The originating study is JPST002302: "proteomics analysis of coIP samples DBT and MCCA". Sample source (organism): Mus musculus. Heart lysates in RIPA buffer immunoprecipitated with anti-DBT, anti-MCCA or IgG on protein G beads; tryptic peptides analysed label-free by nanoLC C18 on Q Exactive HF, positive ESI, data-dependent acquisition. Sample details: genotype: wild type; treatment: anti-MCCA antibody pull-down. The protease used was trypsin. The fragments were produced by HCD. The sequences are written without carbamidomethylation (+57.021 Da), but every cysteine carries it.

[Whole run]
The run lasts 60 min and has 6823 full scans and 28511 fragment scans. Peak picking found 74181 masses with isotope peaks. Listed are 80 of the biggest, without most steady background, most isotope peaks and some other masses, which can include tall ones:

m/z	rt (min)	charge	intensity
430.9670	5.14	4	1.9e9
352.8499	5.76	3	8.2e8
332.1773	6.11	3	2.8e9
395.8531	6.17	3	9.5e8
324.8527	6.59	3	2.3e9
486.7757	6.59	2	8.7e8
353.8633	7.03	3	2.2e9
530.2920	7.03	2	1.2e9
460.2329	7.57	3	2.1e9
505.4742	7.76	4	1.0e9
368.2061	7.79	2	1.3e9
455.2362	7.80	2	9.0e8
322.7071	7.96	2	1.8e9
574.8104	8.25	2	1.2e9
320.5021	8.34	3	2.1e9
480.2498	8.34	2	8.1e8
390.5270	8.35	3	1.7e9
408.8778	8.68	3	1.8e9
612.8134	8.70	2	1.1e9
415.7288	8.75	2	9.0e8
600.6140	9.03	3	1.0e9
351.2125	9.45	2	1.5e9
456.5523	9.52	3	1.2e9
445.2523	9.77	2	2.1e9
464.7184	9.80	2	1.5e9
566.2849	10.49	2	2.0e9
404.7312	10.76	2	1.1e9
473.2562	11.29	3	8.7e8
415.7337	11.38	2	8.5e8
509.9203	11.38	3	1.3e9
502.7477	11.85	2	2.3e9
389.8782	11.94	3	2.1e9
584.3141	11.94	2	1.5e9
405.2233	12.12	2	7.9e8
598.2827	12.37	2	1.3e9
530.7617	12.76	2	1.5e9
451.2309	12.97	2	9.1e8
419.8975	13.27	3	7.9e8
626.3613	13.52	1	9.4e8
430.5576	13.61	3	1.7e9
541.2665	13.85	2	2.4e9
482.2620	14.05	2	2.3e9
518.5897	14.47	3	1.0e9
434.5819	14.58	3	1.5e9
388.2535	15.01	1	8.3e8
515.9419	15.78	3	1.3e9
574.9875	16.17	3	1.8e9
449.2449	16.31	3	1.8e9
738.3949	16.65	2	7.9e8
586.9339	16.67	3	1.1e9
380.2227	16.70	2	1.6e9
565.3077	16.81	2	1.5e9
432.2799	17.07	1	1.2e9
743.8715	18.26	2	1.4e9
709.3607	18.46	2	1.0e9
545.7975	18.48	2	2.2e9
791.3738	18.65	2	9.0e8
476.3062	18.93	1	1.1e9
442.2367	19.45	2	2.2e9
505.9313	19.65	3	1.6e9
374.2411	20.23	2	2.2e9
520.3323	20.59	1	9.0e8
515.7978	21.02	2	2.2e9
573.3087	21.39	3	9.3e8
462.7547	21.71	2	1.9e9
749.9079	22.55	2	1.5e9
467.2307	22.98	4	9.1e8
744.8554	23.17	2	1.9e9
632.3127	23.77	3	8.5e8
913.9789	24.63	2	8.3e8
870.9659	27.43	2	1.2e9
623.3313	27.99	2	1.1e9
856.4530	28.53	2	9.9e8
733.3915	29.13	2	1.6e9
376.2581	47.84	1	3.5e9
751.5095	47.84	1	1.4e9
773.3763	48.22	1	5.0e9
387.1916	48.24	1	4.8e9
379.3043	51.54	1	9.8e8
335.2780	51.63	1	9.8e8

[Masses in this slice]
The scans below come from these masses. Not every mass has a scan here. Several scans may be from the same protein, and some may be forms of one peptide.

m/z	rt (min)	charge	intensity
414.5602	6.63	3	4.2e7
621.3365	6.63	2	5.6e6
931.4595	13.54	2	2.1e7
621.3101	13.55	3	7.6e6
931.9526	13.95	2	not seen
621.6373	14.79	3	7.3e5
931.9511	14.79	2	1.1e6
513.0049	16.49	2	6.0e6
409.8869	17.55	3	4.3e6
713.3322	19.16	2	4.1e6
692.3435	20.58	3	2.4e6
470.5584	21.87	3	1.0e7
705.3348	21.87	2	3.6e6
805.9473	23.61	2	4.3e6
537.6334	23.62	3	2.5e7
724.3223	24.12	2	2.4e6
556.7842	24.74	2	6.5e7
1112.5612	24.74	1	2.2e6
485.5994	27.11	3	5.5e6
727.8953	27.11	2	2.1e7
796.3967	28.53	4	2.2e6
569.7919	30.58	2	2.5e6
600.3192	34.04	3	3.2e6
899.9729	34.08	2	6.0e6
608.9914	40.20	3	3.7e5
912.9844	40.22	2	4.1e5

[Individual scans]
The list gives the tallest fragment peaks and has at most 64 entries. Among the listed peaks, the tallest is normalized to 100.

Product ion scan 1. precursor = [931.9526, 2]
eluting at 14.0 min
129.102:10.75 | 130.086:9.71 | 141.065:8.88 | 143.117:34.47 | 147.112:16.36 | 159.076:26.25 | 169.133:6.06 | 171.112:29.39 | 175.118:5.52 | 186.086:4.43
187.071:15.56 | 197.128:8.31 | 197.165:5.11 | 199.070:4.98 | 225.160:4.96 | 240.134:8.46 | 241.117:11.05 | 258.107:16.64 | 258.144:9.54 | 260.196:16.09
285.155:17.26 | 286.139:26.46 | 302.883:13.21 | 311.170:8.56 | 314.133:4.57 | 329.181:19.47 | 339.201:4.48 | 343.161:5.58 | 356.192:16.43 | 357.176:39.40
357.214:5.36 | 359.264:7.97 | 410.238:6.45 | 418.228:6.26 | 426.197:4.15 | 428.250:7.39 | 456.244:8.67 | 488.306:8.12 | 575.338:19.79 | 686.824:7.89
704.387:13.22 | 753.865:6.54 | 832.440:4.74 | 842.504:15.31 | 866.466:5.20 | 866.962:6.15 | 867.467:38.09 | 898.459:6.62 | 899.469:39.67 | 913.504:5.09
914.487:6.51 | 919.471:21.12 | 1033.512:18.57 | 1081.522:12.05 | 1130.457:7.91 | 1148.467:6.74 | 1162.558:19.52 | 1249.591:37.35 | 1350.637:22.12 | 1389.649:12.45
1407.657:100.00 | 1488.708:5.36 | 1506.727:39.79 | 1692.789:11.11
Matched peaks:
* 147.112 = y1 +K
* 260.196 = y2 +I
* 359.264 = y3 +V
* 488.306 = y4 +E
* 575.338 = y5 +S
* 704.387 = y6 +E
* 832.440 = y7 +Q
* 919.471 = y8 +S
* 1033.512 = y9 +N
* 1162.558 = y10 +E
* 1249.591 = y11 +S
* 1350.637 = y12 +T
* 1407.657 = y13 +G
* 1506.727 = y14 +V
* 753.865 = y14^2+
* 1692.789 = y16 +N[Deamidated]A
* 171.112 = b2 +AV
* 286.139 = b3 +N[Deamidated]
* 357.176 = b4 +A
* 456.244 = b5 +V
* 129.102 = y1-H2O
* 130.086 = y1-NH3
* 1389.649 = y13-H2O
* 1488.708 = y14-H2O
* 143.117 = a2
* 258.144 = a3
* 329.181 = a4
* 428.250 = a5
* 141.065 = internal GT-H2O
* 159.076 = internal GT
* 187.071 = internal N[Deamidated]A
* 258.107 = internal QE
* 343.161 = internal N[Deamidated]AVG
Call: AVN[Deamidated]AVGTSENSQESEVIK
Conf.: probable, 95%
Source protein: Myomesin 2 (Myom2, Q14BI5)

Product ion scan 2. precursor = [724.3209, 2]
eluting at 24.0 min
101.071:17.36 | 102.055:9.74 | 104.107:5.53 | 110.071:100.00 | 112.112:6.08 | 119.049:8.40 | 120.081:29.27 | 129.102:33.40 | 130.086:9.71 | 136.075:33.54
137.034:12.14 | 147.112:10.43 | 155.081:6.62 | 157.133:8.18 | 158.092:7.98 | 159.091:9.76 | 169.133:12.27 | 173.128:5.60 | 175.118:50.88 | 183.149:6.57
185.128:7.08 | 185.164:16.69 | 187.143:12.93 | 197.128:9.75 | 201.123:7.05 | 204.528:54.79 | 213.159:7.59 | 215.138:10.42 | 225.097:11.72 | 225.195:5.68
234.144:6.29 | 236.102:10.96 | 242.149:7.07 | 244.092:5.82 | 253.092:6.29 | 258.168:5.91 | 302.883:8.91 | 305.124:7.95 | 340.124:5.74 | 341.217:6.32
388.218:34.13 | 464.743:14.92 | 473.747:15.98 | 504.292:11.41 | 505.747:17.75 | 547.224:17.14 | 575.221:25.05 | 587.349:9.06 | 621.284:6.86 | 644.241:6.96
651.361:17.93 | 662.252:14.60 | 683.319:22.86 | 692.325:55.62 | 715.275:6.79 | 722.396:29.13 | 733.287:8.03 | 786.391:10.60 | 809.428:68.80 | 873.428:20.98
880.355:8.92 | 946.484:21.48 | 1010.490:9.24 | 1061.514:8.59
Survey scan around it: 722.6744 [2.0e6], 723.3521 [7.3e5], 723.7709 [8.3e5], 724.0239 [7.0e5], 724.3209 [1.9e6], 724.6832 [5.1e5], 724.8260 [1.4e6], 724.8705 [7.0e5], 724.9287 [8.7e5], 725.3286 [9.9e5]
Matched peaks: none
Call: no reliable match

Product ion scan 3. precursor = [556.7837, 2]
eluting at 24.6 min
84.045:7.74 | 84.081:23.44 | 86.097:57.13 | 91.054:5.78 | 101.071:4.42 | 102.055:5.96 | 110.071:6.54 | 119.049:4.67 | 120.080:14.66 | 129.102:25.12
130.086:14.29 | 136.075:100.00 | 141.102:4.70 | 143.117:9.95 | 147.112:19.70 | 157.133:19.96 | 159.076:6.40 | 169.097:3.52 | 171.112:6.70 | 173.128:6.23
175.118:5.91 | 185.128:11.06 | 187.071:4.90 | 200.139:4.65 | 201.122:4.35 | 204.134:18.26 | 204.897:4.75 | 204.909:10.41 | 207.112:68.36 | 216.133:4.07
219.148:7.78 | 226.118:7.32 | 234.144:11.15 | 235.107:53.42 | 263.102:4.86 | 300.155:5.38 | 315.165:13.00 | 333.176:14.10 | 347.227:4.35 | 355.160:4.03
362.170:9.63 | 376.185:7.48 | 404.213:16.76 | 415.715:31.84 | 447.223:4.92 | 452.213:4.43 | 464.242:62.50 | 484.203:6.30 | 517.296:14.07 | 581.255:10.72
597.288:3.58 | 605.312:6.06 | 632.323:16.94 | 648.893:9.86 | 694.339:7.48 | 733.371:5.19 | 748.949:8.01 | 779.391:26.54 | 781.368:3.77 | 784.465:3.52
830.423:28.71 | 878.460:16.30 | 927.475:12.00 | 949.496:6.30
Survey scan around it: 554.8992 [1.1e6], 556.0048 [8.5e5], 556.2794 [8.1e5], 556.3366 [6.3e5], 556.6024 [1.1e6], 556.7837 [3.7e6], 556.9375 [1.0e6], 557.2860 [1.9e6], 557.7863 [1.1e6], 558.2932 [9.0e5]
Matched peaks:
* 147.112 = y1 +K
* 204.134 = y2 +G
* 333.176 = y3 +E
* 404.213 = y4 +A
* 517.296 = y5 +L
* 632.323 = y6 +D
* 779.391 = y7 +F
* 878.460 = y8 +V
* 949.496 = y9 +A
* 235.107 = b2 +YA
* 129.102 = y1-H2O
* 130.086 = y1-NH3
* 315.165 = y3-H2O
* 207.112 = a2
* 143.117 = internal AV-CO
* 157.133 = internal LA-CO
* 159.076 = internal EG-CO
* 171.112 = internal AV
* 185.128 = internal LA
* 187.071 = internal EG
* 263.102 = internal FD
* 300.155 = internal DLA
* 362.170 = internal VFD
* 376.185 = internal FDL
* 447.223 = internal FDLA
* 84.045 = E-H2O immonium
* 84.081 = K-NH3 immonium
* 86.097 = L/I immonium
* 102.055 = E immonium
* 120.080 = F immonium
* 136.075 = Y immonium
Call: YAVFDLAEGK
Conf.: secure, 99%
Source protein: Myomesin 2 (Myom2, Q14BI5)

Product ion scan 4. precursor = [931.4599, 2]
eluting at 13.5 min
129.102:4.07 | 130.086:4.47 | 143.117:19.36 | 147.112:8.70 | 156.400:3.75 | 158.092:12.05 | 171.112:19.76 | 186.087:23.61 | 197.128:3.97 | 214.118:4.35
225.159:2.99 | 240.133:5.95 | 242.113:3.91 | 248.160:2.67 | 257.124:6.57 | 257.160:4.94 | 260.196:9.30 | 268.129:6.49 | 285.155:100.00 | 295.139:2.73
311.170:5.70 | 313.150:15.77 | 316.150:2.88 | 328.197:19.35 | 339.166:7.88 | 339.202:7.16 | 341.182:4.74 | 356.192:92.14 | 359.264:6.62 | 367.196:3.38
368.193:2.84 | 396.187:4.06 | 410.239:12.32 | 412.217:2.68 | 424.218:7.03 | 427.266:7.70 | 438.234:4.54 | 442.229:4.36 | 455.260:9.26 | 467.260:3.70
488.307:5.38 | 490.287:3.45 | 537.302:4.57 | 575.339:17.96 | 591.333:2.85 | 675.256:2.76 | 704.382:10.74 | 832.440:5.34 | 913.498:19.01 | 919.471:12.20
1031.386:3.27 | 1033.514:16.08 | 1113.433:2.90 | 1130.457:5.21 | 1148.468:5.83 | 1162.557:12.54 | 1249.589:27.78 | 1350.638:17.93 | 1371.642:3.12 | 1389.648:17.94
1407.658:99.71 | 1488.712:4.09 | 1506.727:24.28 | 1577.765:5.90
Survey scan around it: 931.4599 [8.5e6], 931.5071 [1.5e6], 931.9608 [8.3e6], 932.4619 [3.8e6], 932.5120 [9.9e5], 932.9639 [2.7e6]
Compared with scan 1, the neutral mass is about 0.99 Da lighter. The peaks in common include that scan's y7, y8, y9, y10, y11, y12, y13 and y14. Moved by the same mass: scan 1's b3 to 285.155, b4 to 356.192, b5 to 455.260.
Matched peaks:
* 147.112 = y1 +K
* 260.196 = y2 +I
* 359.264 = y3 +V
* 488.307 = y4 +E
* 575.339 = y5 +S
* 704.382 = y6 +E
* 832.440 = y7 +Q
* 919.471 = y8 +S
* 1033.514 = y9 +N
* 1162.557 = y10 +E
* 1249.589 = y11 +S
* 1350.638 = y12 +T
* 1407.658 = y13 +G
* 1506.727 = y14 +V
* 1577.765 = y15 +A
* 171.112 = b2 +AV
* 285.155 = b3 +N
* 356.192 = b4 +A
* 455.260 = b5 +V
* 129.102 = y1-H2O
* 130.086 = y1-NH3
* 1389.648 = y13-H2O
* 1488.712 = y14-H2O
* 268.129 = b3-NH3
* 339.166 = b4-NH3
* 438.234 = b5-NH3
* 143.117 = a2
* 257.160 = a3
* 328.197 = a4
* 427.266 = a5
* 158.092 = internal NA-CO
* 186.087 = internal NA
* 214.118 = internal VN
* 316.150 = internal SEV
Call: AVNAVGTSENSQESEVIK
Conf.: secure, 99%
Source protein: Myomesin 2 (Myom2, Q14BI5)

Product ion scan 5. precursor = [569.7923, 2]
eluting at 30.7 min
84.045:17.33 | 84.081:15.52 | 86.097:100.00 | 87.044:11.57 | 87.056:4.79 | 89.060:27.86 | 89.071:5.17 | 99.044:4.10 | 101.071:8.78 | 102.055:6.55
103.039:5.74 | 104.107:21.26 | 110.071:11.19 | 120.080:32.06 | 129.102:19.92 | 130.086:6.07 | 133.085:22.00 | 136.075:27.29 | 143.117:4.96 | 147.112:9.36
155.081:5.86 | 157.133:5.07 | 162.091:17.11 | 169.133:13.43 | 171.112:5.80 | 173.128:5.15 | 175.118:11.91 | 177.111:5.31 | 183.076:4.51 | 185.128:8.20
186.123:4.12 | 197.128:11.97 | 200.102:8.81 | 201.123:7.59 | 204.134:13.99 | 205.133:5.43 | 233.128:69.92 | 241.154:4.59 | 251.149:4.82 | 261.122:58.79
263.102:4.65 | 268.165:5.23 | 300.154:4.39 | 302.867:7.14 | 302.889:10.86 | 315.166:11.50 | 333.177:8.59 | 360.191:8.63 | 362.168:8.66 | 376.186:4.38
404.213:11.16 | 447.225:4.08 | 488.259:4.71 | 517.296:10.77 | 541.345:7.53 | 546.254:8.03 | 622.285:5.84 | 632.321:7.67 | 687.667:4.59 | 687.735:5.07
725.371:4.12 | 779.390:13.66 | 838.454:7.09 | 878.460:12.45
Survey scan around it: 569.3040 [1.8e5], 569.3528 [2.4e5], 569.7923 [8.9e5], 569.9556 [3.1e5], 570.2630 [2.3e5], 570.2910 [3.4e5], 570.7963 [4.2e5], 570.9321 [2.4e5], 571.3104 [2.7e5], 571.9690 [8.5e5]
Against scan 3, this peptide measures about 26.02 Da heavier. Shared peaks include scan 3's y1, y2, y3, y4, y5, y6, y7 and y8. Shifted by that mass: scan 3's b2 to 261.122.
Matched peaks:
* 147.112 = y1 +K
* 204.134 = y2 +G
* 333.177 = y3 +E
* 404.213 = y4 +A
* 517.296 = y5 +L
* 632.321 = y6 +D
* 779.390 = y7 +F
* 878.460 = y8 +V
* 261.122 = b2 +[Delta:H(2)C(2)]-YA
* 360.191 = b3 +V
* 622.285 = b5 +FD
* 129.102 = y1-H2O
* 130.086 = y1-NH3
* 186.123 = y2-H2O
* 315.166 = y3-H2O
* 162.091 = a1
* 233.128 = a2
* 143.117 = internal AV-CO
* 157.133 = internal LA-CO
* 171.112 = internal AV
* 185.128 = internal LA
* 263.102 = internal FD
* 300.154 = internal DLA
* 362.168 = internal VFD
* 376.186 = internal FDL
* 447.225 = internal FDLA
* 84.045 = E-H2O immonium
* 84.081 = K-NH3 immonium
* 86.097 = L/I immonium
* 102.055 = E immonium
* 120.080 = F immonium
* 136.075 = Y immonium
Call: [Delta:H(2)C(2)]-YAVFDLAEGK
Conf.: favoured, 80%
Source protein: Myomesin 2 (Myom2, Q14BI5), if the peptide is right

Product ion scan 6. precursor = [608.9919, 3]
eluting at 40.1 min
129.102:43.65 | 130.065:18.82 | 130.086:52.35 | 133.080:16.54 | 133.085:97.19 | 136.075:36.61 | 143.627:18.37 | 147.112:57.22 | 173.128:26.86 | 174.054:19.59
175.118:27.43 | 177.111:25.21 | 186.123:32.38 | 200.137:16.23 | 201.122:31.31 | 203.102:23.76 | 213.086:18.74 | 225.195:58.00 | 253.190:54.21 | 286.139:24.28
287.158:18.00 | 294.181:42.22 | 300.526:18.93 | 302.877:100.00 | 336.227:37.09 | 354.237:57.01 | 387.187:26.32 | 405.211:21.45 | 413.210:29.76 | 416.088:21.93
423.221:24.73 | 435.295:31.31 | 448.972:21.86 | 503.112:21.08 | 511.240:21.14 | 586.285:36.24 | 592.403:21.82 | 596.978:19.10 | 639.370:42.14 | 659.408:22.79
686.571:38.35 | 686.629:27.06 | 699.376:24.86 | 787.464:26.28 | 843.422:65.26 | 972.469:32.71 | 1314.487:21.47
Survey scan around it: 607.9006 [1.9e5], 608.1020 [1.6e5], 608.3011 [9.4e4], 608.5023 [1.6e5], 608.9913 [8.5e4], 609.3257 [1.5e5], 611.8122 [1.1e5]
Matched peaks:
* 147.112 = y1 +K
* 294.181 = y2 +F
* 423.221 = y3 +E
* 586.285 = y4 +Y
* 699.376 = y5 +L
* 843.422 = y7 +GS
* 972.469 = y8 +E
* 253.190 = b2 +[Delta:H(2)C(2)]-IL
* 354.237 = b3 +T
* 639.370 = b6 +VEG
* 129.102 = y1-H2O
* 130.086 = y1-NH3
* 405.211 = y3-H2O
* 413.210 = y7-H2O^2+
* 336.227 = b3-H2O
* 435.295 = b4-H2O
* 225.195 = a2
* 173.128 = internal TV-CO
* 201.122 = internal TV
* 286.139 = internal VEG
* 387.187 = internal TVEG
* 136.075 = Y immonium
Call: [Delta:H(2)C(2)]-ILTVEGLTEGSLYEFK
Conf.: probable, 90%
Source protein: Myomesin 2 (Myom2, Q14BI5)

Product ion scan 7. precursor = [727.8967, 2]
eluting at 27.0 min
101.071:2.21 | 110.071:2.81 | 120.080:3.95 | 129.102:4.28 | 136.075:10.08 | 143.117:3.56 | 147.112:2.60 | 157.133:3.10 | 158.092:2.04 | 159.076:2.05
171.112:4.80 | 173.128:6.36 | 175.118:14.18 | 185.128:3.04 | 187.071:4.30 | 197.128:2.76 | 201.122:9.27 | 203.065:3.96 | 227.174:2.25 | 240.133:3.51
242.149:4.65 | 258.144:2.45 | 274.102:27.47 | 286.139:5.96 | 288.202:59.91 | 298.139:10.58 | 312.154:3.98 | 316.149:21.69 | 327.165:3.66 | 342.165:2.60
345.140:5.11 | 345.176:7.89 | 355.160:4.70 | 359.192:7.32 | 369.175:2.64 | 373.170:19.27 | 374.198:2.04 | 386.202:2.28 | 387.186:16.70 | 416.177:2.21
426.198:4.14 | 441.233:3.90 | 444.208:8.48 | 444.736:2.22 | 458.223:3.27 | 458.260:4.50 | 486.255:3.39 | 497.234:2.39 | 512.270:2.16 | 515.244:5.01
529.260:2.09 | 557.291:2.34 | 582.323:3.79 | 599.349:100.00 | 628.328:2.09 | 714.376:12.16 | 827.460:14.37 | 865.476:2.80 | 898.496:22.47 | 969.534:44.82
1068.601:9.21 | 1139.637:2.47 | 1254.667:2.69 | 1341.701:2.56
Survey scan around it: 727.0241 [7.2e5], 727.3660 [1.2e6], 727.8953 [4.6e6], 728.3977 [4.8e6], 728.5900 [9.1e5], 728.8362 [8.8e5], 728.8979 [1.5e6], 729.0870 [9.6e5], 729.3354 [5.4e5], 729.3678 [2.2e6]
Matched peaks:
* 175.118 = y1 +R
* 288.202 = y2 +L
* 599.349 = y5 +PVD
* 714.376 = y6 +D
* 827.460 = y7 +L
* 898.496 = y8 +A
* 969.534 = y9 +A
* 1068.601 = y10 +V
* 1139.637 = y11 +A
* 1254.667 = y12 +D
* 1341.701 = y13 +S
* 201.122 = b2 +IS
* 316.149 = b3 +D
* 387.186 = b4 +A
* 486.255 = b5 +V
* 557.291 = b6 +A
* 628.328 = b7 +A
* 158.092 = y1-NH3
* 386.202 = y3-NH3
* 582.323 = y5-NH3
* 298.139 = b3-H2O
* 369.175 = b4-H2O
* 173.128 = a2
* 359.192 = a4
* 458.260 = a5
* 143.117 = internal AV-CO
* 157.133 = internal AL-CO
* 159.076 = internal DA-CO
* 171.112 = internal AV
* 185.128 = internal AL
* 187.071 = internal DA
* 197.128 = internal PV
* 203.065 = internal SD
* 242.149 = internal AVA
* 274.102 = internal SDA
* 286.139 = internal DAV
* 312.154 = internal DPV
* 373.170 = internal SDAV
Call: ISDAVAALDPVDLR
Conf.: secure, 99%
Source protein: Myomesin 2 (Myom2, Q14BI5)

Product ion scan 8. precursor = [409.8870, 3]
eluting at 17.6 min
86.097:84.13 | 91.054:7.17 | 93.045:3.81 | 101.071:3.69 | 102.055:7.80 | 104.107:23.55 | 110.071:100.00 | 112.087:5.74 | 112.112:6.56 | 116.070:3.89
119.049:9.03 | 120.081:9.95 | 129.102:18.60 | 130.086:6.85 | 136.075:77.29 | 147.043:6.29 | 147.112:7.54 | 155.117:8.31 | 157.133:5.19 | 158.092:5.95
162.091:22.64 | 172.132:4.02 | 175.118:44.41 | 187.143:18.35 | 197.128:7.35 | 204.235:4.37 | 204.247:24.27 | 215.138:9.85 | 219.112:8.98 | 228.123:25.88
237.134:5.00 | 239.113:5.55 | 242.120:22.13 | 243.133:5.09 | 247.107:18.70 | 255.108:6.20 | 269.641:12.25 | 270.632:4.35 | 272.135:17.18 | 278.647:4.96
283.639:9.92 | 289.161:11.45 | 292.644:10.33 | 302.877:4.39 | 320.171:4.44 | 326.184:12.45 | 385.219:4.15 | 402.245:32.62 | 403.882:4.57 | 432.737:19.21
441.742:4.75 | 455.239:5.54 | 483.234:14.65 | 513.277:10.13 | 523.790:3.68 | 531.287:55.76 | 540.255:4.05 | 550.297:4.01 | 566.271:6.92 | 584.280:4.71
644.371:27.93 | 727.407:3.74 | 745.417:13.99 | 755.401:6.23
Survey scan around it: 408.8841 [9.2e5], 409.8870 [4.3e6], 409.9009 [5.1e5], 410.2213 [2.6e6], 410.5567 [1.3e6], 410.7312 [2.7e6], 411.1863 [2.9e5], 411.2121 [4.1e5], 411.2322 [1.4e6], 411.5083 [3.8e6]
Matched peaks:
* 175.118 = y1 +R
* 289.161 = y2 +N
* 402.245 = y3 +I
* 531.287 = y4 +E
* 644.371 = y5 +L
* 745.417 = y6 +T
* 441.742 = y7^2+ +H
* 247.107 = b2 +[Delta:H(2)C(2)]-YG
* 483.234 = b4 +VH
* 242.120 = b4^2+
* 584.280 = b5 +T
* 292.644 = b5^2+
* 158.092 = y1-NH3
* 272.135 = y2-NH3
* 385.219 = y3-NH3
* 513.277 = y4-H2O
* 727.407 = y6-H2O
* 432.737 = y7-H2O^2+
* 566.271 = b5-H2O
* 283.639 = b5-H2O^2+
* 162.091 = a1
* 219.112 = a2
* 455.239 = a4
* 403.882 = prec-H2O^3+
* 187.143 = internal TL-CO
* 197.128 = internal TL-H2O
* 215.138 = internal TL
* 237.134 = internal VH
* 239.113 = internal HT
* 243.133 = internal LE
* 86.097 = L/I immonium
* 102.055 = E immonium
* 110.071 = H immonium
* 112.087 = R-NH3 immonium
* 136.075 = Y immonium
Call: [Delta:H(2)C(2)]-YGVHTLEINR
Conf.: probable, 90%
Source protein: Myomesin 2 (Myom2, Q14BI5)

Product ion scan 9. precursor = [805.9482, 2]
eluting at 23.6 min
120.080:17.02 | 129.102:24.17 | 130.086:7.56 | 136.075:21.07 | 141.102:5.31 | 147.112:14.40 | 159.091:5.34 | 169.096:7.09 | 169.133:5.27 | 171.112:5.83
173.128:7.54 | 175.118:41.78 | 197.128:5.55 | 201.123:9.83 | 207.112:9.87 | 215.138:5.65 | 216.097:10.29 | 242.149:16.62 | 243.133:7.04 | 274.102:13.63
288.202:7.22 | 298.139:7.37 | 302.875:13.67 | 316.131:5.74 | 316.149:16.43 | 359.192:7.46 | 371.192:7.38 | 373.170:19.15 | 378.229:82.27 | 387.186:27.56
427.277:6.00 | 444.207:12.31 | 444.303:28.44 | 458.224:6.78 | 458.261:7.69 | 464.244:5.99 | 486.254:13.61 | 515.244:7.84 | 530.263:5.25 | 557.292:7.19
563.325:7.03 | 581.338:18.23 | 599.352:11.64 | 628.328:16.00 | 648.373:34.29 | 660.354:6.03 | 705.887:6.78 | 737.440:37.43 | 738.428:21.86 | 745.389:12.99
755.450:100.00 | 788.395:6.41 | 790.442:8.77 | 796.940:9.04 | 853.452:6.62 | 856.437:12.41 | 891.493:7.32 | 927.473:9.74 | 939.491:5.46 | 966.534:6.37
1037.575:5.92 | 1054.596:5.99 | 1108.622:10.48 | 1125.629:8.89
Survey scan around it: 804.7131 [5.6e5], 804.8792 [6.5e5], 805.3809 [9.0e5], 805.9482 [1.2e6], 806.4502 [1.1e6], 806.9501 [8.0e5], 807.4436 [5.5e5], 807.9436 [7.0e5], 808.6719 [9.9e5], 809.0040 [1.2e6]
Compared with scan 7, this peptide measures about 156.10 Da heavier. The peaks in common include scan 7's b2, b3, b4, b5, b6, b7 and y1. Shifted by that mass: that scan's y2 to 444.303 (y3 here), y5 to 755.450 (y6 here), y8 to 1054.596 (y9 here), y9 to 1125.629 (y10 here).
Matched peaks:
* 175.118 = y1 +R
* 444.303 = y3 +LR
* 755.450 = y6 +PVD
* 1054.596 = y9 +ALD
* 1125.629 = y10 +A
* 563.325 = y10^2+
* 648.373 = y12^2+ +AV
* 705.887 = y13^2+ +D
* 201.123 = b2 +IS
* 316.149 = b3 +D
* 387.186 = b4 +A
* 486.254 = b5 +V
* 557.292 = b6 +A
* 628.328 = b7 +A
* 856.437 = b9 +LD
* 427.277 = y3-NH3
* 737.440 = y6-H2O
* 738.428 = y6-NH3
* 853.452 = y7-NH3
* 966.534 = y8-NH3
* 1037.575 = y9-NH3
* 298.139 = b3-H2O
* 173.128 = a2
* 359.192 = a4
* 458.261 = a5
* 796.940 = prec-H2O^2+
* 169.133 = internal PV-CO
* 171.112 = internal AV
* 197.128 = internal PV
* 242.149 = internal AVA
* 274.102 = internal SDA
* 371.192 = internal AALD
* 373.170 = internal SDAV
* 581.338 = internal PVDLR
Call: ISDAVAALDPVDLRR
Conf.: secure, 99%
Source protein: Myomesin 2 (Myom2, Q14BI5)

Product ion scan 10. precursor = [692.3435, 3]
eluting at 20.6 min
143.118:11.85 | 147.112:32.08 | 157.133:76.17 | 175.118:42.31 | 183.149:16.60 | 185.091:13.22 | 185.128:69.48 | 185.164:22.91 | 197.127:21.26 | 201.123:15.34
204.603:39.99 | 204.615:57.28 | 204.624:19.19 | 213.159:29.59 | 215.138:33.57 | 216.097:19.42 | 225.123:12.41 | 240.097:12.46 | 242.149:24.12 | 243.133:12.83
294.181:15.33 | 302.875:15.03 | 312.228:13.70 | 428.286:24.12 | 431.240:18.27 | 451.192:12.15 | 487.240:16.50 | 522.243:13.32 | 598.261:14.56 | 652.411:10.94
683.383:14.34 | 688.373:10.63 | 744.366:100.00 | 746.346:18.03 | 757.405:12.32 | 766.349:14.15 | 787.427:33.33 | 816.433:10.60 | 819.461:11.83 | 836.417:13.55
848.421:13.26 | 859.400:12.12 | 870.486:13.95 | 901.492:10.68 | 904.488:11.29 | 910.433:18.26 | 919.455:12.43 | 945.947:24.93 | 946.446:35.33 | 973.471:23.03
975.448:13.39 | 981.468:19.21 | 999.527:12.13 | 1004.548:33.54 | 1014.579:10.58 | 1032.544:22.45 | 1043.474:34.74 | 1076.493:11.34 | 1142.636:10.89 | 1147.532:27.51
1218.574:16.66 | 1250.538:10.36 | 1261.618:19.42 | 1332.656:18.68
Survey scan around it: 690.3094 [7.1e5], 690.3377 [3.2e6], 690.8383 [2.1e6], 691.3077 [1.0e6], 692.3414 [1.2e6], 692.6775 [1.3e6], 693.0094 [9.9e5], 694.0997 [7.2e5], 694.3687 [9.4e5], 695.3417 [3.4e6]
Matched peaks: none
Call: no reliable match

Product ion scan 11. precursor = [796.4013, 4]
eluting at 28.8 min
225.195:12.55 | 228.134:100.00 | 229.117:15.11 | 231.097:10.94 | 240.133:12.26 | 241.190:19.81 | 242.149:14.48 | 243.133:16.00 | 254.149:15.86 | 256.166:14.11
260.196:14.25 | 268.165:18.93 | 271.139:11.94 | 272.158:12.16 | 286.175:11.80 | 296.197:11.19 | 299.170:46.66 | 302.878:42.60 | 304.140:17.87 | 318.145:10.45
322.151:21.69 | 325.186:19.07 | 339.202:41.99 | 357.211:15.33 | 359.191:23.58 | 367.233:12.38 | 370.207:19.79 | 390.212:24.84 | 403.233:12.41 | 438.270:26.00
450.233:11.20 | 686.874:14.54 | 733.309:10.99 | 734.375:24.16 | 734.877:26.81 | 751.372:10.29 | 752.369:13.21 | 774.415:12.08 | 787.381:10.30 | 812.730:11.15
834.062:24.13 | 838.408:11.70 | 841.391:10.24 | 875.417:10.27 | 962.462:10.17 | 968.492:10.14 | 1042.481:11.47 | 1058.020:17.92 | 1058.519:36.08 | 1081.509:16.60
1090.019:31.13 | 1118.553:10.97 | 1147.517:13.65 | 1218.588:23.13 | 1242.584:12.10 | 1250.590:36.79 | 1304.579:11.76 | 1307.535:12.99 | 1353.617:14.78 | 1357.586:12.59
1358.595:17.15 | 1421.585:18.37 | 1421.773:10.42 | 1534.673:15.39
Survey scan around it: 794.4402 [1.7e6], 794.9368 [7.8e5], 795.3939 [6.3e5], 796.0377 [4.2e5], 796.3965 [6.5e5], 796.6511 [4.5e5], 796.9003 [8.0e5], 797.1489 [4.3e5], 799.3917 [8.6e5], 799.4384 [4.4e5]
Matched peaks:
* 390.212 = y3 +GWK
* 751.372 = y6 +M[Oxidation]TL
* 838.408 = y7 +S
* 1147.517 = y10 +DGH
* 1307.535 = y11 +C
* 1421.585 = y12 +N
* 1534.673 = y13 +L
* 1090.019 = y19^2+
* 1250.590 = y22^2+ +PSH
* 834.062 = y22^3+
* 228.134 = b2 +VQ
* 299.170 = b3 +A
* 370.207 = b4 +A
* 774.415 = y7-CH4SO
* 968.492 = y9-CH4SO
* 1357.586 = y12-CH4SO
* 1058.020 = y19-CH4SO^2+
* 1081.509 = y19-NH3^2+
* 1218.588 = y22-CH4SO^2+
* 254.149 = internal GIT-H2O
* 256.166 = internal AAL
* 268.165 = internal ALT-H2O
* 271.139 = internal QAA
* 272.158 = internal GIT
* 286.175 = internal ALT
* 304.140 = internal PSH-H2O
* 318.145 = internal PYG
* 322.151 = internal PSH
* 357.211 = internal AALT
* 1058.519 = y19-CH4SO^2+ 13C
* 1358.595 = y12-CH4SO 13C
Call: VQAALTVPSHPYGITLLNCDGHSM[Oxidation]TLGWK
Conf.: probable, 90%
Source protein: Myomesin 2 (Myom2, Q14BI5)

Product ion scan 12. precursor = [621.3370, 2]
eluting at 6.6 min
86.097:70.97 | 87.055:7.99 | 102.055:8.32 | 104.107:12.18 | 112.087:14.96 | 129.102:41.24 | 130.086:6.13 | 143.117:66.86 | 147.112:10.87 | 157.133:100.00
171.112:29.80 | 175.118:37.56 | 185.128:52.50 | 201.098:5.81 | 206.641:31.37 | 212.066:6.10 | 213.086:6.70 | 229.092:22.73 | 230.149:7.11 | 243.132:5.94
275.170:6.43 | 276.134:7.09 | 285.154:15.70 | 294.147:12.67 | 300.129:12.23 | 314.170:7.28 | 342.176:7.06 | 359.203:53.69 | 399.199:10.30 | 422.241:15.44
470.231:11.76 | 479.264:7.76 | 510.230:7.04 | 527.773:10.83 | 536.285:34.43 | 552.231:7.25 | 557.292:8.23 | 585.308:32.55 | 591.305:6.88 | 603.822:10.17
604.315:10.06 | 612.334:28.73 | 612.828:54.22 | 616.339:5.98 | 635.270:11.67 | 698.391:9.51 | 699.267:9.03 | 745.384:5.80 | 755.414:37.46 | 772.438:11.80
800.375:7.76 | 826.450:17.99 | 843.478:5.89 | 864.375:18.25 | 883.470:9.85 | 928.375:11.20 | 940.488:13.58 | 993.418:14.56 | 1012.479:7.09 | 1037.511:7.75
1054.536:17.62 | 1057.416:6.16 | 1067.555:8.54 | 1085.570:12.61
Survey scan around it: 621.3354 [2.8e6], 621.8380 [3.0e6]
Matched peaks:
* 175.118 = y1 +R
* 359.203 = y3 +PS
* 772.438 = y7
* 843.478 = y8 +A
* 422.241 = y8^2+
* 479.264 = y9^2+ +N
* 536.285 = y10^2+ +N
* 171.112 = b2 +AV
* 285.154 = b3 +N
* 399.199 = b4 +N
* 470.231 = b5 +A
* 883.470 = b9
* 1067.555 = b11 +PS
* 342.176 = y3-NH3
* 585.308 = y5-NH3
* 698.391 = y6-NH3
* 755.414 = y7-NH3
* 826.450 = y8-NH3
* 940.488 = y9-NH3
* 1054.536 = y10-NH3
* 527.773 = y10-NH3^2+
* 510.230 = b6-NH3
* 143.117 = a2
* 612.334 = prec-H2O^2+
* 612.828 = prec-NH3^2+
* 201.098 = internal NN-CO
* 229.092 = internal NN
* 300.129 = internal NNA
* 86.097 = L/I immonium
* 87.055 = N immonium
* 112.087 = R-NH3 immonium
Call: AVNNAGISRPSR
Conf.: secure, 99%
Source protein: Myomesin 2 (Myom2, Q14BI5)
Probable co-eluting peptide: ALETQM[Oxidation]EEM[Oxidation]K (2+), giving y1 147.112, b2 185.128, y2 294.147, b3 314.170, y4 552.231, y5 699.267, y7 928.375, y8 1057.416

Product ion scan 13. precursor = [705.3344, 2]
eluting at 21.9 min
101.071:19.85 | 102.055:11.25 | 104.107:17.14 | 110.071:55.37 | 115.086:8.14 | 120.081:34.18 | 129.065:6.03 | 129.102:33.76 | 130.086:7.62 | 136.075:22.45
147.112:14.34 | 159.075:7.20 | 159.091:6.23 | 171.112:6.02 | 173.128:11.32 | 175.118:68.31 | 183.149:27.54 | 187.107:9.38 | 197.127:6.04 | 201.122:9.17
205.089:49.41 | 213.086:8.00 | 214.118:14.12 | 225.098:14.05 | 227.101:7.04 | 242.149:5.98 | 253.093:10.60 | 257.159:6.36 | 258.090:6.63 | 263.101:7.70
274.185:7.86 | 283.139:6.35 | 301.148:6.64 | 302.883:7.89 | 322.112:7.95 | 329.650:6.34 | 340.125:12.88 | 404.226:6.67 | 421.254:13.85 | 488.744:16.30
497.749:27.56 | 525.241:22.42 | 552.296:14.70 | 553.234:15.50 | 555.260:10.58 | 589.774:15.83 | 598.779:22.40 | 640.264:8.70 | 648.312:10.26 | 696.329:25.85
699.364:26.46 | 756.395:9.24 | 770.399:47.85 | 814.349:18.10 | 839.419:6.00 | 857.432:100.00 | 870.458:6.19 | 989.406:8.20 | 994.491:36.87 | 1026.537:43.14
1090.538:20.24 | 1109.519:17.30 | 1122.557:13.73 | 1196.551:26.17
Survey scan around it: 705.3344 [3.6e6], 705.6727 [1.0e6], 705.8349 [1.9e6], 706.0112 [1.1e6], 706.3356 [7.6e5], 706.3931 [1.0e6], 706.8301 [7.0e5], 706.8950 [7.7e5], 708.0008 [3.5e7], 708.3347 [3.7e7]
Matched peaks:
* 175.118 = y1 +R
* 274.185 = y2 +V
* 421.254 = y3 +F
* 552.296 = y4 +M
* 699.364 = y5 +F
* 770.399 = y6 +A
* 857.432 = y7 +S
* 994.491 = y8 +H
* 497.749 = y8^2+
* 1109.519 = y9 +D
* 555.260 = y9^2+
* 1196.551 = y10 +S
* 598.779 = y10^2+
* 648.312 = y11^2+ +V
* 214.118 = b3 +GGV
* 301.148 = b4 +S
* 553.234 = b6 +DH
* 640.264 = b7 +S
* 989.406 = b10 +AFM
* 257.159 = y2-NH3
* 404.226 = y3-NH3
* 839.419 = y7-H2O
* 488.744 = y8-H2O^2+
* 589.774 = y10-H2O^2+
* 283.139 = b4-H2O
* 525.241 = a6
* 696.329 = prec-H2O^2+
* 159.075 = internal SA
* 187.107 = internal VS
* 225.098 = internal HS
* 253.093 = internal DH
* 322.112 = internal SDH-H2O
* 340.125 = internal SDH
* 110.071 = H immonium
* 120.081 = F immonium
Call: GGVSDHSAFMFVR
Conf.: secure, 99%
Source protein: Myomesin 2 (Myom2, Q14BI5)

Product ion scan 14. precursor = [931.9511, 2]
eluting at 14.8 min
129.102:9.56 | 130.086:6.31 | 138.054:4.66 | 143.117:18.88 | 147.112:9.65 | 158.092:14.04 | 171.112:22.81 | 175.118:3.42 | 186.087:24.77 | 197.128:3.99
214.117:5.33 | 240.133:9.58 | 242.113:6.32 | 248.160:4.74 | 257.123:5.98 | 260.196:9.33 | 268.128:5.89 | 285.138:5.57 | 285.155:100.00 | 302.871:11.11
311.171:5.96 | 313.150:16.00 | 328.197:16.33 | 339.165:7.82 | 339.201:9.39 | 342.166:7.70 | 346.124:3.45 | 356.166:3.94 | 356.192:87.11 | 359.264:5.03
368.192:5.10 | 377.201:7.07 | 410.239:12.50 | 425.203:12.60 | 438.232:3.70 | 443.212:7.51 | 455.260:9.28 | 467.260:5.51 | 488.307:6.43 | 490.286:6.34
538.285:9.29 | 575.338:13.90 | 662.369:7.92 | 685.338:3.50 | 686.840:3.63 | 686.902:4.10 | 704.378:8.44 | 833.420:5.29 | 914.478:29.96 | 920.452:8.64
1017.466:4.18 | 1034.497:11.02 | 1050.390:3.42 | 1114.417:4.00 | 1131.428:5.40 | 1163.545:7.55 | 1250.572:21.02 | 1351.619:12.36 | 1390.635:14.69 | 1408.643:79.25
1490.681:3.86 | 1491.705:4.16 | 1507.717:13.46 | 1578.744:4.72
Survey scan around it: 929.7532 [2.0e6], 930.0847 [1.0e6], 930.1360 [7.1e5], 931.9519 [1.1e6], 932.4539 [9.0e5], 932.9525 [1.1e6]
Same precursor as scan 1. A modification may sit on another residue here, which would move the fragments between the two sites. The peaks in common include that scan's b2, y1, y2, y3, y4, y5 and y6.
Matched peaks:
* 147.112 = y1 +K
* 260.196 = y2 +I
* 359.264 = y3 +V
* 488.307 = y4 +E
* 575.338 = y5 +S
* 704.378 = y6 +E
* 833.420 = y7 +Q[Deamidated]
* 920.452 = y8 +S
* 1034.497 = y9 +N
* 1163.545 = y10 +E
* 1250.572 = y11 +S
* 1351.619 = y12 +T
* 1408.643 = y13 +G
* 1507.717 = y14 +V
* 1578.744 = y15 +A
* 171.112 = b2 +AV
* 285.155 = b3 +N
* 356.192 = b4 +A
* 455.260 = b5 +V
* 129.102 = y1-H2O
* 130.086 = y1-NH3
* 1017.466 = y9-NH3
* 1390.635 = y13-H2O
* 1490.681 = y14-NH3
* 268.128 = b3-NH3
* 339.165 = b4-NH3
* 438.232 = b5-NH3
* 143.117 = a2
* 328.197 = a4
* 158.092 = internal NA-CO
* 186.087 = internal NA
* 214.117 = internal VN
* 346.124 = internal SQ[Deamidated]E
Call: AVNAVGTSENSQ[Deamidated]ESEVIK
Conf.: secure, 99%
Source protein: Myomesin 2 (Myom2, Q14BI5)

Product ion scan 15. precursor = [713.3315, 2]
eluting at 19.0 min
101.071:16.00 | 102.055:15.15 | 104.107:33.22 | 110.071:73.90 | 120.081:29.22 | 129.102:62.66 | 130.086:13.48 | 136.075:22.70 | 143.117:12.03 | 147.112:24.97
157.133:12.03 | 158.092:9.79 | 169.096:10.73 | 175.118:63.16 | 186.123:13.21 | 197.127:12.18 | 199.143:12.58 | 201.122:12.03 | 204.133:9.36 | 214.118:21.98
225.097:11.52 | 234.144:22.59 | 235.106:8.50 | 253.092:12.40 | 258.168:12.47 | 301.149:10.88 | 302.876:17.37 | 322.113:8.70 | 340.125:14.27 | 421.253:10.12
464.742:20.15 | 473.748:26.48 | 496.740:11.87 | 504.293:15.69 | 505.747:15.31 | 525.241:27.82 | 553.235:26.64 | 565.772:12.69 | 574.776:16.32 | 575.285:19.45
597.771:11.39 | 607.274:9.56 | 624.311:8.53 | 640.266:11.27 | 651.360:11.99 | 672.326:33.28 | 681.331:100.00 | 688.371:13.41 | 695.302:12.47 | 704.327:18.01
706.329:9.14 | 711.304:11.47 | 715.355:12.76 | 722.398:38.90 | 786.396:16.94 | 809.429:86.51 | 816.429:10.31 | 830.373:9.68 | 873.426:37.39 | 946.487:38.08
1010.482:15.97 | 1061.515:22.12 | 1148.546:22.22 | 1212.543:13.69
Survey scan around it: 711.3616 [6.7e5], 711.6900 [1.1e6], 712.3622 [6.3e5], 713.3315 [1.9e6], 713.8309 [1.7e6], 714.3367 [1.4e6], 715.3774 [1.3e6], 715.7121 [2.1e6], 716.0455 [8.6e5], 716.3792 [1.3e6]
Against scan 13, the neutral mass is about 15.99 Da heavier. The peaks in common include that scan's b3, b4, b6, b7, y1 and y3. Shifted by that mass, divided by the ion's charge: scan 13's y5 to 715.355, y6 to 786.396, y7 to 873.426, y8 to 1010.482, y8^2+ to 505.747.
Matched peaks:
* 175.118 = y1 +R
* 421.253 = y3 +FV
* 715.355 = y5 +FM[Oxidation]
* 786.396 = y6 +A
* 873.426 = y7 +S
* 1010.482 = y8 +H
* 505.747 = y8^2+
* 1212.543 = y10 +SD
* 214.118 = b3 +GGV
* 301.149 = b4 +S
* 553.235 = b6 +DH
* 640.266 = b7 +S
* 711.304 = b8 +A
* 158.092 = y1-NH3
* 504.293 = y4-CH4SO
* 651.360 = y5-CH4SO
* 722.398 = y6-CH4SO
* 809.429 = y7-CH4SO
* 946.487 = y8-CH4SO
* 473.748 = y8-CH4SO^2+
* 496.740 = y8-H2O^2+
* 1061.515 = y9-CH4SO
* 1148.546 = y10-CH4SO
* 597.771 = y10-H2O^2+
* 186.123 = a3
* 525.241 = a6
* 681.331 = prec-CH4SO^2+
* 704.327 = prec-H2O^2+
* 322.113 = internal SDH-H2O
* 340.125 = internal SDH
* 110.071 = H immonium
* 120.081 = F immonium
Call: GGVSDHSAFM[Oxidation]FVR
Conf.: secure, 99%
Source protein: Myomesin 2 (Myom2, Q14BI5)

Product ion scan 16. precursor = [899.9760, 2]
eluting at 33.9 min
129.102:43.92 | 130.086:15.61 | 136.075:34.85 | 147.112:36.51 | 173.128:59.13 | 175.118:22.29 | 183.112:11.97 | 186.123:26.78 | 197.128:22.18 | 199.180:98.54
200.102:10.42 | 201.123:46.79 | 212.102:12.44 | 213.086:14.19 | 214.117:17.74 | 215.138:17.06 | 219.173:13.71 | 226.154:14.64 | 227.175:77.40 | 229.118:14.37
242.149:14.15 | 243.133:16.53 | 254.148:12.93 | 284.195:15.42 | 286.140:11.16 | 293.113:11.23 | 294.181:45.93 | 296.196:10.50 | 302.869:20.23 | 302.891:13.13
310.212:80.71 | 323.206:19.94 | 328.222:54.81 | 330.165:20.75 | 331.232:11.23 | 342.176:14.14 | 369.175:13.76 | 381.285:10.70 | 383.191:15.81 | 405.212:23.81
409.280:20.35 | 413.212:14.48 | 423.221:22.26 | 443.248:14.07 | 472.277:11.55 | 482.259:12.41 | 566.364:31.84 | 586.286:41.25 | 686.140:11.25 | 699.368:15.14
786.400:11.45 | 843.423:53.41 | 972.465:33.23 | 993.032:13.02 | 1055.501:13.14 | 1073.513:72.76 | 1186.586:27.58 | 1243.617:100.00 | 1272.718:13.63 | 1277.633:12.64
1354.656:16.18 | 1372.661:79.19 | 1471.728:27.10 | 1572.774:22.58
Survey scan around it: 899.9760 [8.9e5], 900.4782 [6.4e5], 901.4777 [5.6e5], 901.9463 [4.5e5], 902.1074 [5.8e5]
Relative to scan 6, the neutral mass is about 26.02 Da lighter. Shared peaks include scan 6's y1, y2, y3, y4, y5, y7 and y8. Moved by the same mass: scan 6's b2 to 227.175, b3 to 328.222.
Matched peaks:
* 147.112 = y1 +K
* 294.181 = y2 +F
* 423.221 = y3 +E
* 586.286 = y4 +Y
* 699.368 = y5 +L
* 786.400 = y6 +S
* 843.423 = y7 +G
* 972.465 = y8 +E
* 1073.513 = y9 +T
* 1186.586 = y10 +L
* 1243.617 = y11 +G
* 1372.661 = y12 +E
* 1471.728 = y13 +V
* 1572.774 = y14 +T
* 227.175 = b2 +IL
* 328.222 = b3 +T
* 129.102 = y1-H2O
* 130.086 = y1-NH3
* 405.212 = y3-H2O
* 1055.501 = y9-H2O
* 1354.656 = y12-H2O
* 310.212 = b3-H2O
* 409.280 = b4-H2O
* 199.180 = a2
* 173.128 = internal TV-CO
* 183.112 = internal TV-H2O
* 197.128 = internal LT-H2O
* 201.123 = internal TV
* 215.138 = internal LT
* 229.118 = internal VE
* 286.140 = internal VEG
* 293.113 = internal YE
* 330.165 = internal TVE
* 443.248 = internal LTVE
* 136.075 = Y immonium
Call: ILTVEGLTEGSLYEFK
Conf.: secure, 99%
Source protein: Myomesin 2 (Myom2, Q14BI5)

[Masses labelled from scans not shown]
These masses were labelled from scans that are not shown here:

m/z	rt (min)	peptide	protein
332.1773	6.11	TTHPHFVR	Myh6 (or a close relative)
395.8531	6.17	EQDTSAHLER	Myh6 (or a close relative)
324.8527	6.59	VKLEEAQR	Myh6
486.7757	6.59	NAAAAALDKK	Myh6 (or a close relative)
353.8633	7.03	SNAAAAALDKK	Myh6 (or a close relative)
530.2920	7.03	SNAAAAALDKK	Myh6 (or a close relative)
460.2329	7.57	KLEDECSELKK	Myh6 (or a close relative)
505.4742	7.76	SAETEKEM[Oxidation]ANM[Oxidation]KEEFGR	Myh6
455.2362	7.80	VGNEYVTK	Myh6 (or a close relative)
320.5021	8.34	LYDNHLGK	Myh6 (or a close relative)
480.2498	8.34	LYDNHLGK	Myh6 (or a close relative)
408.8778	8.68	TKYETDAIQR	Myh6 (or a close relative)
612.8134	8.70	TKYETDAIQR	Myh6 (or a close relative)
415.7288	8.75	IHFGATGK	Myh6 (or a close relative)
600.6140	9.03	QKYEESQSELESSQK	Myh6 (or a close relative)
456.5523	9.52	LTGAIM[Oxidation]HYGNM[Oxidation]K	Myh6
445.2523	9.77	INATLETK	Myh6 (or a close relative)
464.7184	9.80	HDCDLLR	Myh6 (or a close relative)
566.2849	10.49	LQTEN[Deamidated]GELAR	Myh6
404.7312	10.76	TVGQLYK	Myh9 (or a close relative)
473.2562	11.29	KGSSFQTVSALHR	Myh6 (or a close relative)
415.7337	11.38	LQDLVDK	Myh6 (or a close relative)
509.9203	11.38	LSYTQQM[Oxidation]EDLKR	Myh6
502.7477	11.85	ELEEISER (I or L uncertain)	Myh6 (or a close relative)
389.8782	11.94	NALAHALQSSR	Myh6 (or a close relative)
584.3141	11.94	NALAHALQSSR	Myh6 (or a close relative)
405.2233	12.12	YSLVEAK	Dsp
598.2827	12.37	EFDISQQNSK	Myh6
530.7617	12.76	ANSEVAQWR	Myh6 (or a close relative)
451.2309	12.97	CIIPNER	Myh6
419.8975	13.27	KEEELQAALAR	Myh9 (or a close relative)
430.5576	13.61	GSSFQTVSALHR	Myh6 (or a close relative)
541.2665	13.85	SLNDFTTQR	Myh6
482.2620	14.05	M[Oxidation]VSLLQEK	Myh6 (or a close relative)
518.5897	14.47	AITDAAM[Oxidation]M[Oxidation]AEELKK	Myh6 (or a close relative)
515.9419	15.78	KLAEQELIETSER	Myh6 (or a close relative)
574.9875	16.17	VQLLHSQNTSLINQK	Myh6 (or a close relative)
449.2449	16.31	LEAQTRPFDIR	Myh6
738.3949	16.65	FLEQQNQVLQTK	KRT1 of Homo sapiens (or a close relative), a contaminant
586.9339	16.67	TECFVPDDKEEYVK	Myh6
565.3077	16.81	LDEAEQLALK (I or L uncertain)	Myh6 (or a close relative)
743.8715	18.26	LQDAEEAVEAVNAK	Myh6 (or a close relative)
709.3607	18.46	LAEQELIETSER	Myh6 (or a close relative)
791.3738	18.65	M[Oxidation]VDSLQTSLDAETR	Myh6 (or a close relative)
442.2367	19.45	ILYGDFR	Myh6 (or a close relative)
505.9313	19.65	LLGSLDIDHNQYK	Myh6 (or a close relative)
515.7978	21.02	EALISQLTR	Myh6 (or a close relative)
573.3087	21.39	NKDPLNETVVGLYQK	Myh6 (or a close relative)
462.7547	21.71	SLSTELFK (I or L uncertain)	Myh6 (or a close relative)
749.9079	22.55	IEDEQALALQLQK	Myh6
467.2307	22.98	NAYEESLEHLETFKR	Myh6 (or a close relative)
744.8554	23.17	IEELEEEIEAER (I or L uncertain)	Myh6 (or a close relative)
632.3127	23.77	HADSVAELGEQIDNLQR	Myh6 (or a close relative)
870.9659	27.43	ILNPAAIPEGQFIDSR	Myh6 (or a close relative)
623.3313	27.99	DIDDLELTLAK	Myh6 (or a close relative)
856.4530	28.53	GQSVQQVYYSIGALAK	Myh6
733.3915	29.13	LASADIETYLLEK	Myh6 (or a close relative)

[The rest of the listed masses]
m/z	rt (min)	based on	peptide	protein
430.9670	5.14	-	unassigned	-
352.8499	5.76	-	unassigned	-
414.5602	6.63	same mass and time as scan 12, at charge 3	AVNNAGISRPSR	Myom2
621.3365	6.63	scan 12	AVNNAGISRPSR	Myom2
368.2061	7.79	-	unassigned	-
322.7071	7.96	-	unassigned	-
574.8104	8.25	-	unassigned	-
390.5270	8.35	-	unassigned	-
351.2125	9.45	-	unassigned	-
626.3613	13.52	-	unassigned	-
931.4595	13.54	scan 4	AVNAVGTSENSQESEVIK	Myom2
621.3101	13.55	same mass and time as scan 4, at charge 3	AVNAVGTSENSQESEVIK	Myom2
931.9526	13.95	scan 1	AVN[Deamidated]AVGTSENSQESEVIK	Myom2
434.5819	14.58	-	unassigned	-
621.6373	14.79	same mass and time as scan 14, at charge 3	AVNAVGTSENSQ[Deamidated]ESEVIK	Myom2
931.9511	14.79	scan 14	AVNAVGTSENSQ[Deamidated]ESEVIK	Myom2
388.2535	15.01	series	probably a PEG-type polymer or detergent, in a series with steps of C2H4O	-
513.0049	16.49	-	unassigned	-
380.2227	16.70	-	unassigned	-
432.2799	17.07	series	probably a PEG-type polymer or detergent, in a series with steps of C2H4O	-
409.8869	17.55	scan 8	[Delta:H(2)C(2)]-YGVHTLEINR	Myom2
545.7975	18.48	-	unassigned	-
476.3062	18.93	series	probably a PEG-type polymer or detergent, in a series with steps of C2H4O	-
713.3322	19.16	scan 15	GGVSDHSAFM[Oxidation]FVR	Myom2
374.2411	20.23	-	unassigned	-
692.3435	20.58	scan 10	unassigned	-
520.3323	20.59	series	probably a PEG-type polymer or detergent, in a series with steps of C2H4O	-
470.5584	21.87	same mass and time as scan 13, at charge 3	GGVSDHSAFMFVR	Myom2
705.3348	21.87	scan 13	GGVSDHSAFMFVR	Myom2
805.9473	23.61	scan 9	ISDAVAALDPVDLRR	Myom2
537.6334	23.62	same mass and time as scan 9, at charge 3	ISDAVAALDPVDLRR	Myom2
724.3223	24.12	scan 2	unassigned	-
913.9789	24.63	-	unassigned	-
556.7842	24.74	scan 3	YAVFDLAEGK	Myom2
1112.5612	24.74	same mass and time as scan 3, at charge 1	YAVFDLAEGK	Myom2
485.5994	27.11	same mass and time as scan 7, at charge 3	ISDAVAALDPVDLR	Myom2
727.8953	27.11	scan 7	ISDAVAALDPVDLR	Myom2
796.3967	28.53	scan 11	VQAALTVPSHPYGITLLNCDGHSM[Oxidation]TLGWK	Myom2
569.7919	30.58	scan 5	[Delta:H(2)C(2)]-YAVFDLAEGK (uncertain)	Myom2, if the peptide is right
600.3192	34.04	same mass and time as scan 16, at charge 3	ILTVEGLTEGSLYEFK	Myom2
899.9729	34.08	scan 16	ILTVEGLTEGSLYEFK	Myom2
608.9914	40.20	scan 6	[Delta:H(2)C(2)]-ILTVEGLTEGSLYEFK	Myom2
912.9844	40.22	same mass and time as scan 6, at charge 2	[Delta:H(2)C(2)]-ILTVEGLTEGSLYEFK	Myom2
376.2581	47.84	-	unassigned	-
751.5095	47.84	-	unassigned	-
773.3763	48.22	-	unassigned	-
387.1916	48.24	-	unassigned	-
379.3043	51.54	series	probably a PEG-type polymer or detergent, in a series with steps of C2H4O	-
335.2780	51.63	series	probably a PEG-type polymer or detergent, in a series with steps of C2H4O	-

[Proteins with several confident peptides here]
- Scans 1, 3, 4, 6, 7, 8, 9, 11, 12, 13, 14, 15 and 16: 9 peptides of Myomesin 2 (Myom2, Q14BI5). These scans cover residues 209-218, 361-373, 459-485, 570-579, 686-732 and 769-784 of its 1463 residues. Scan 5 may belong here too.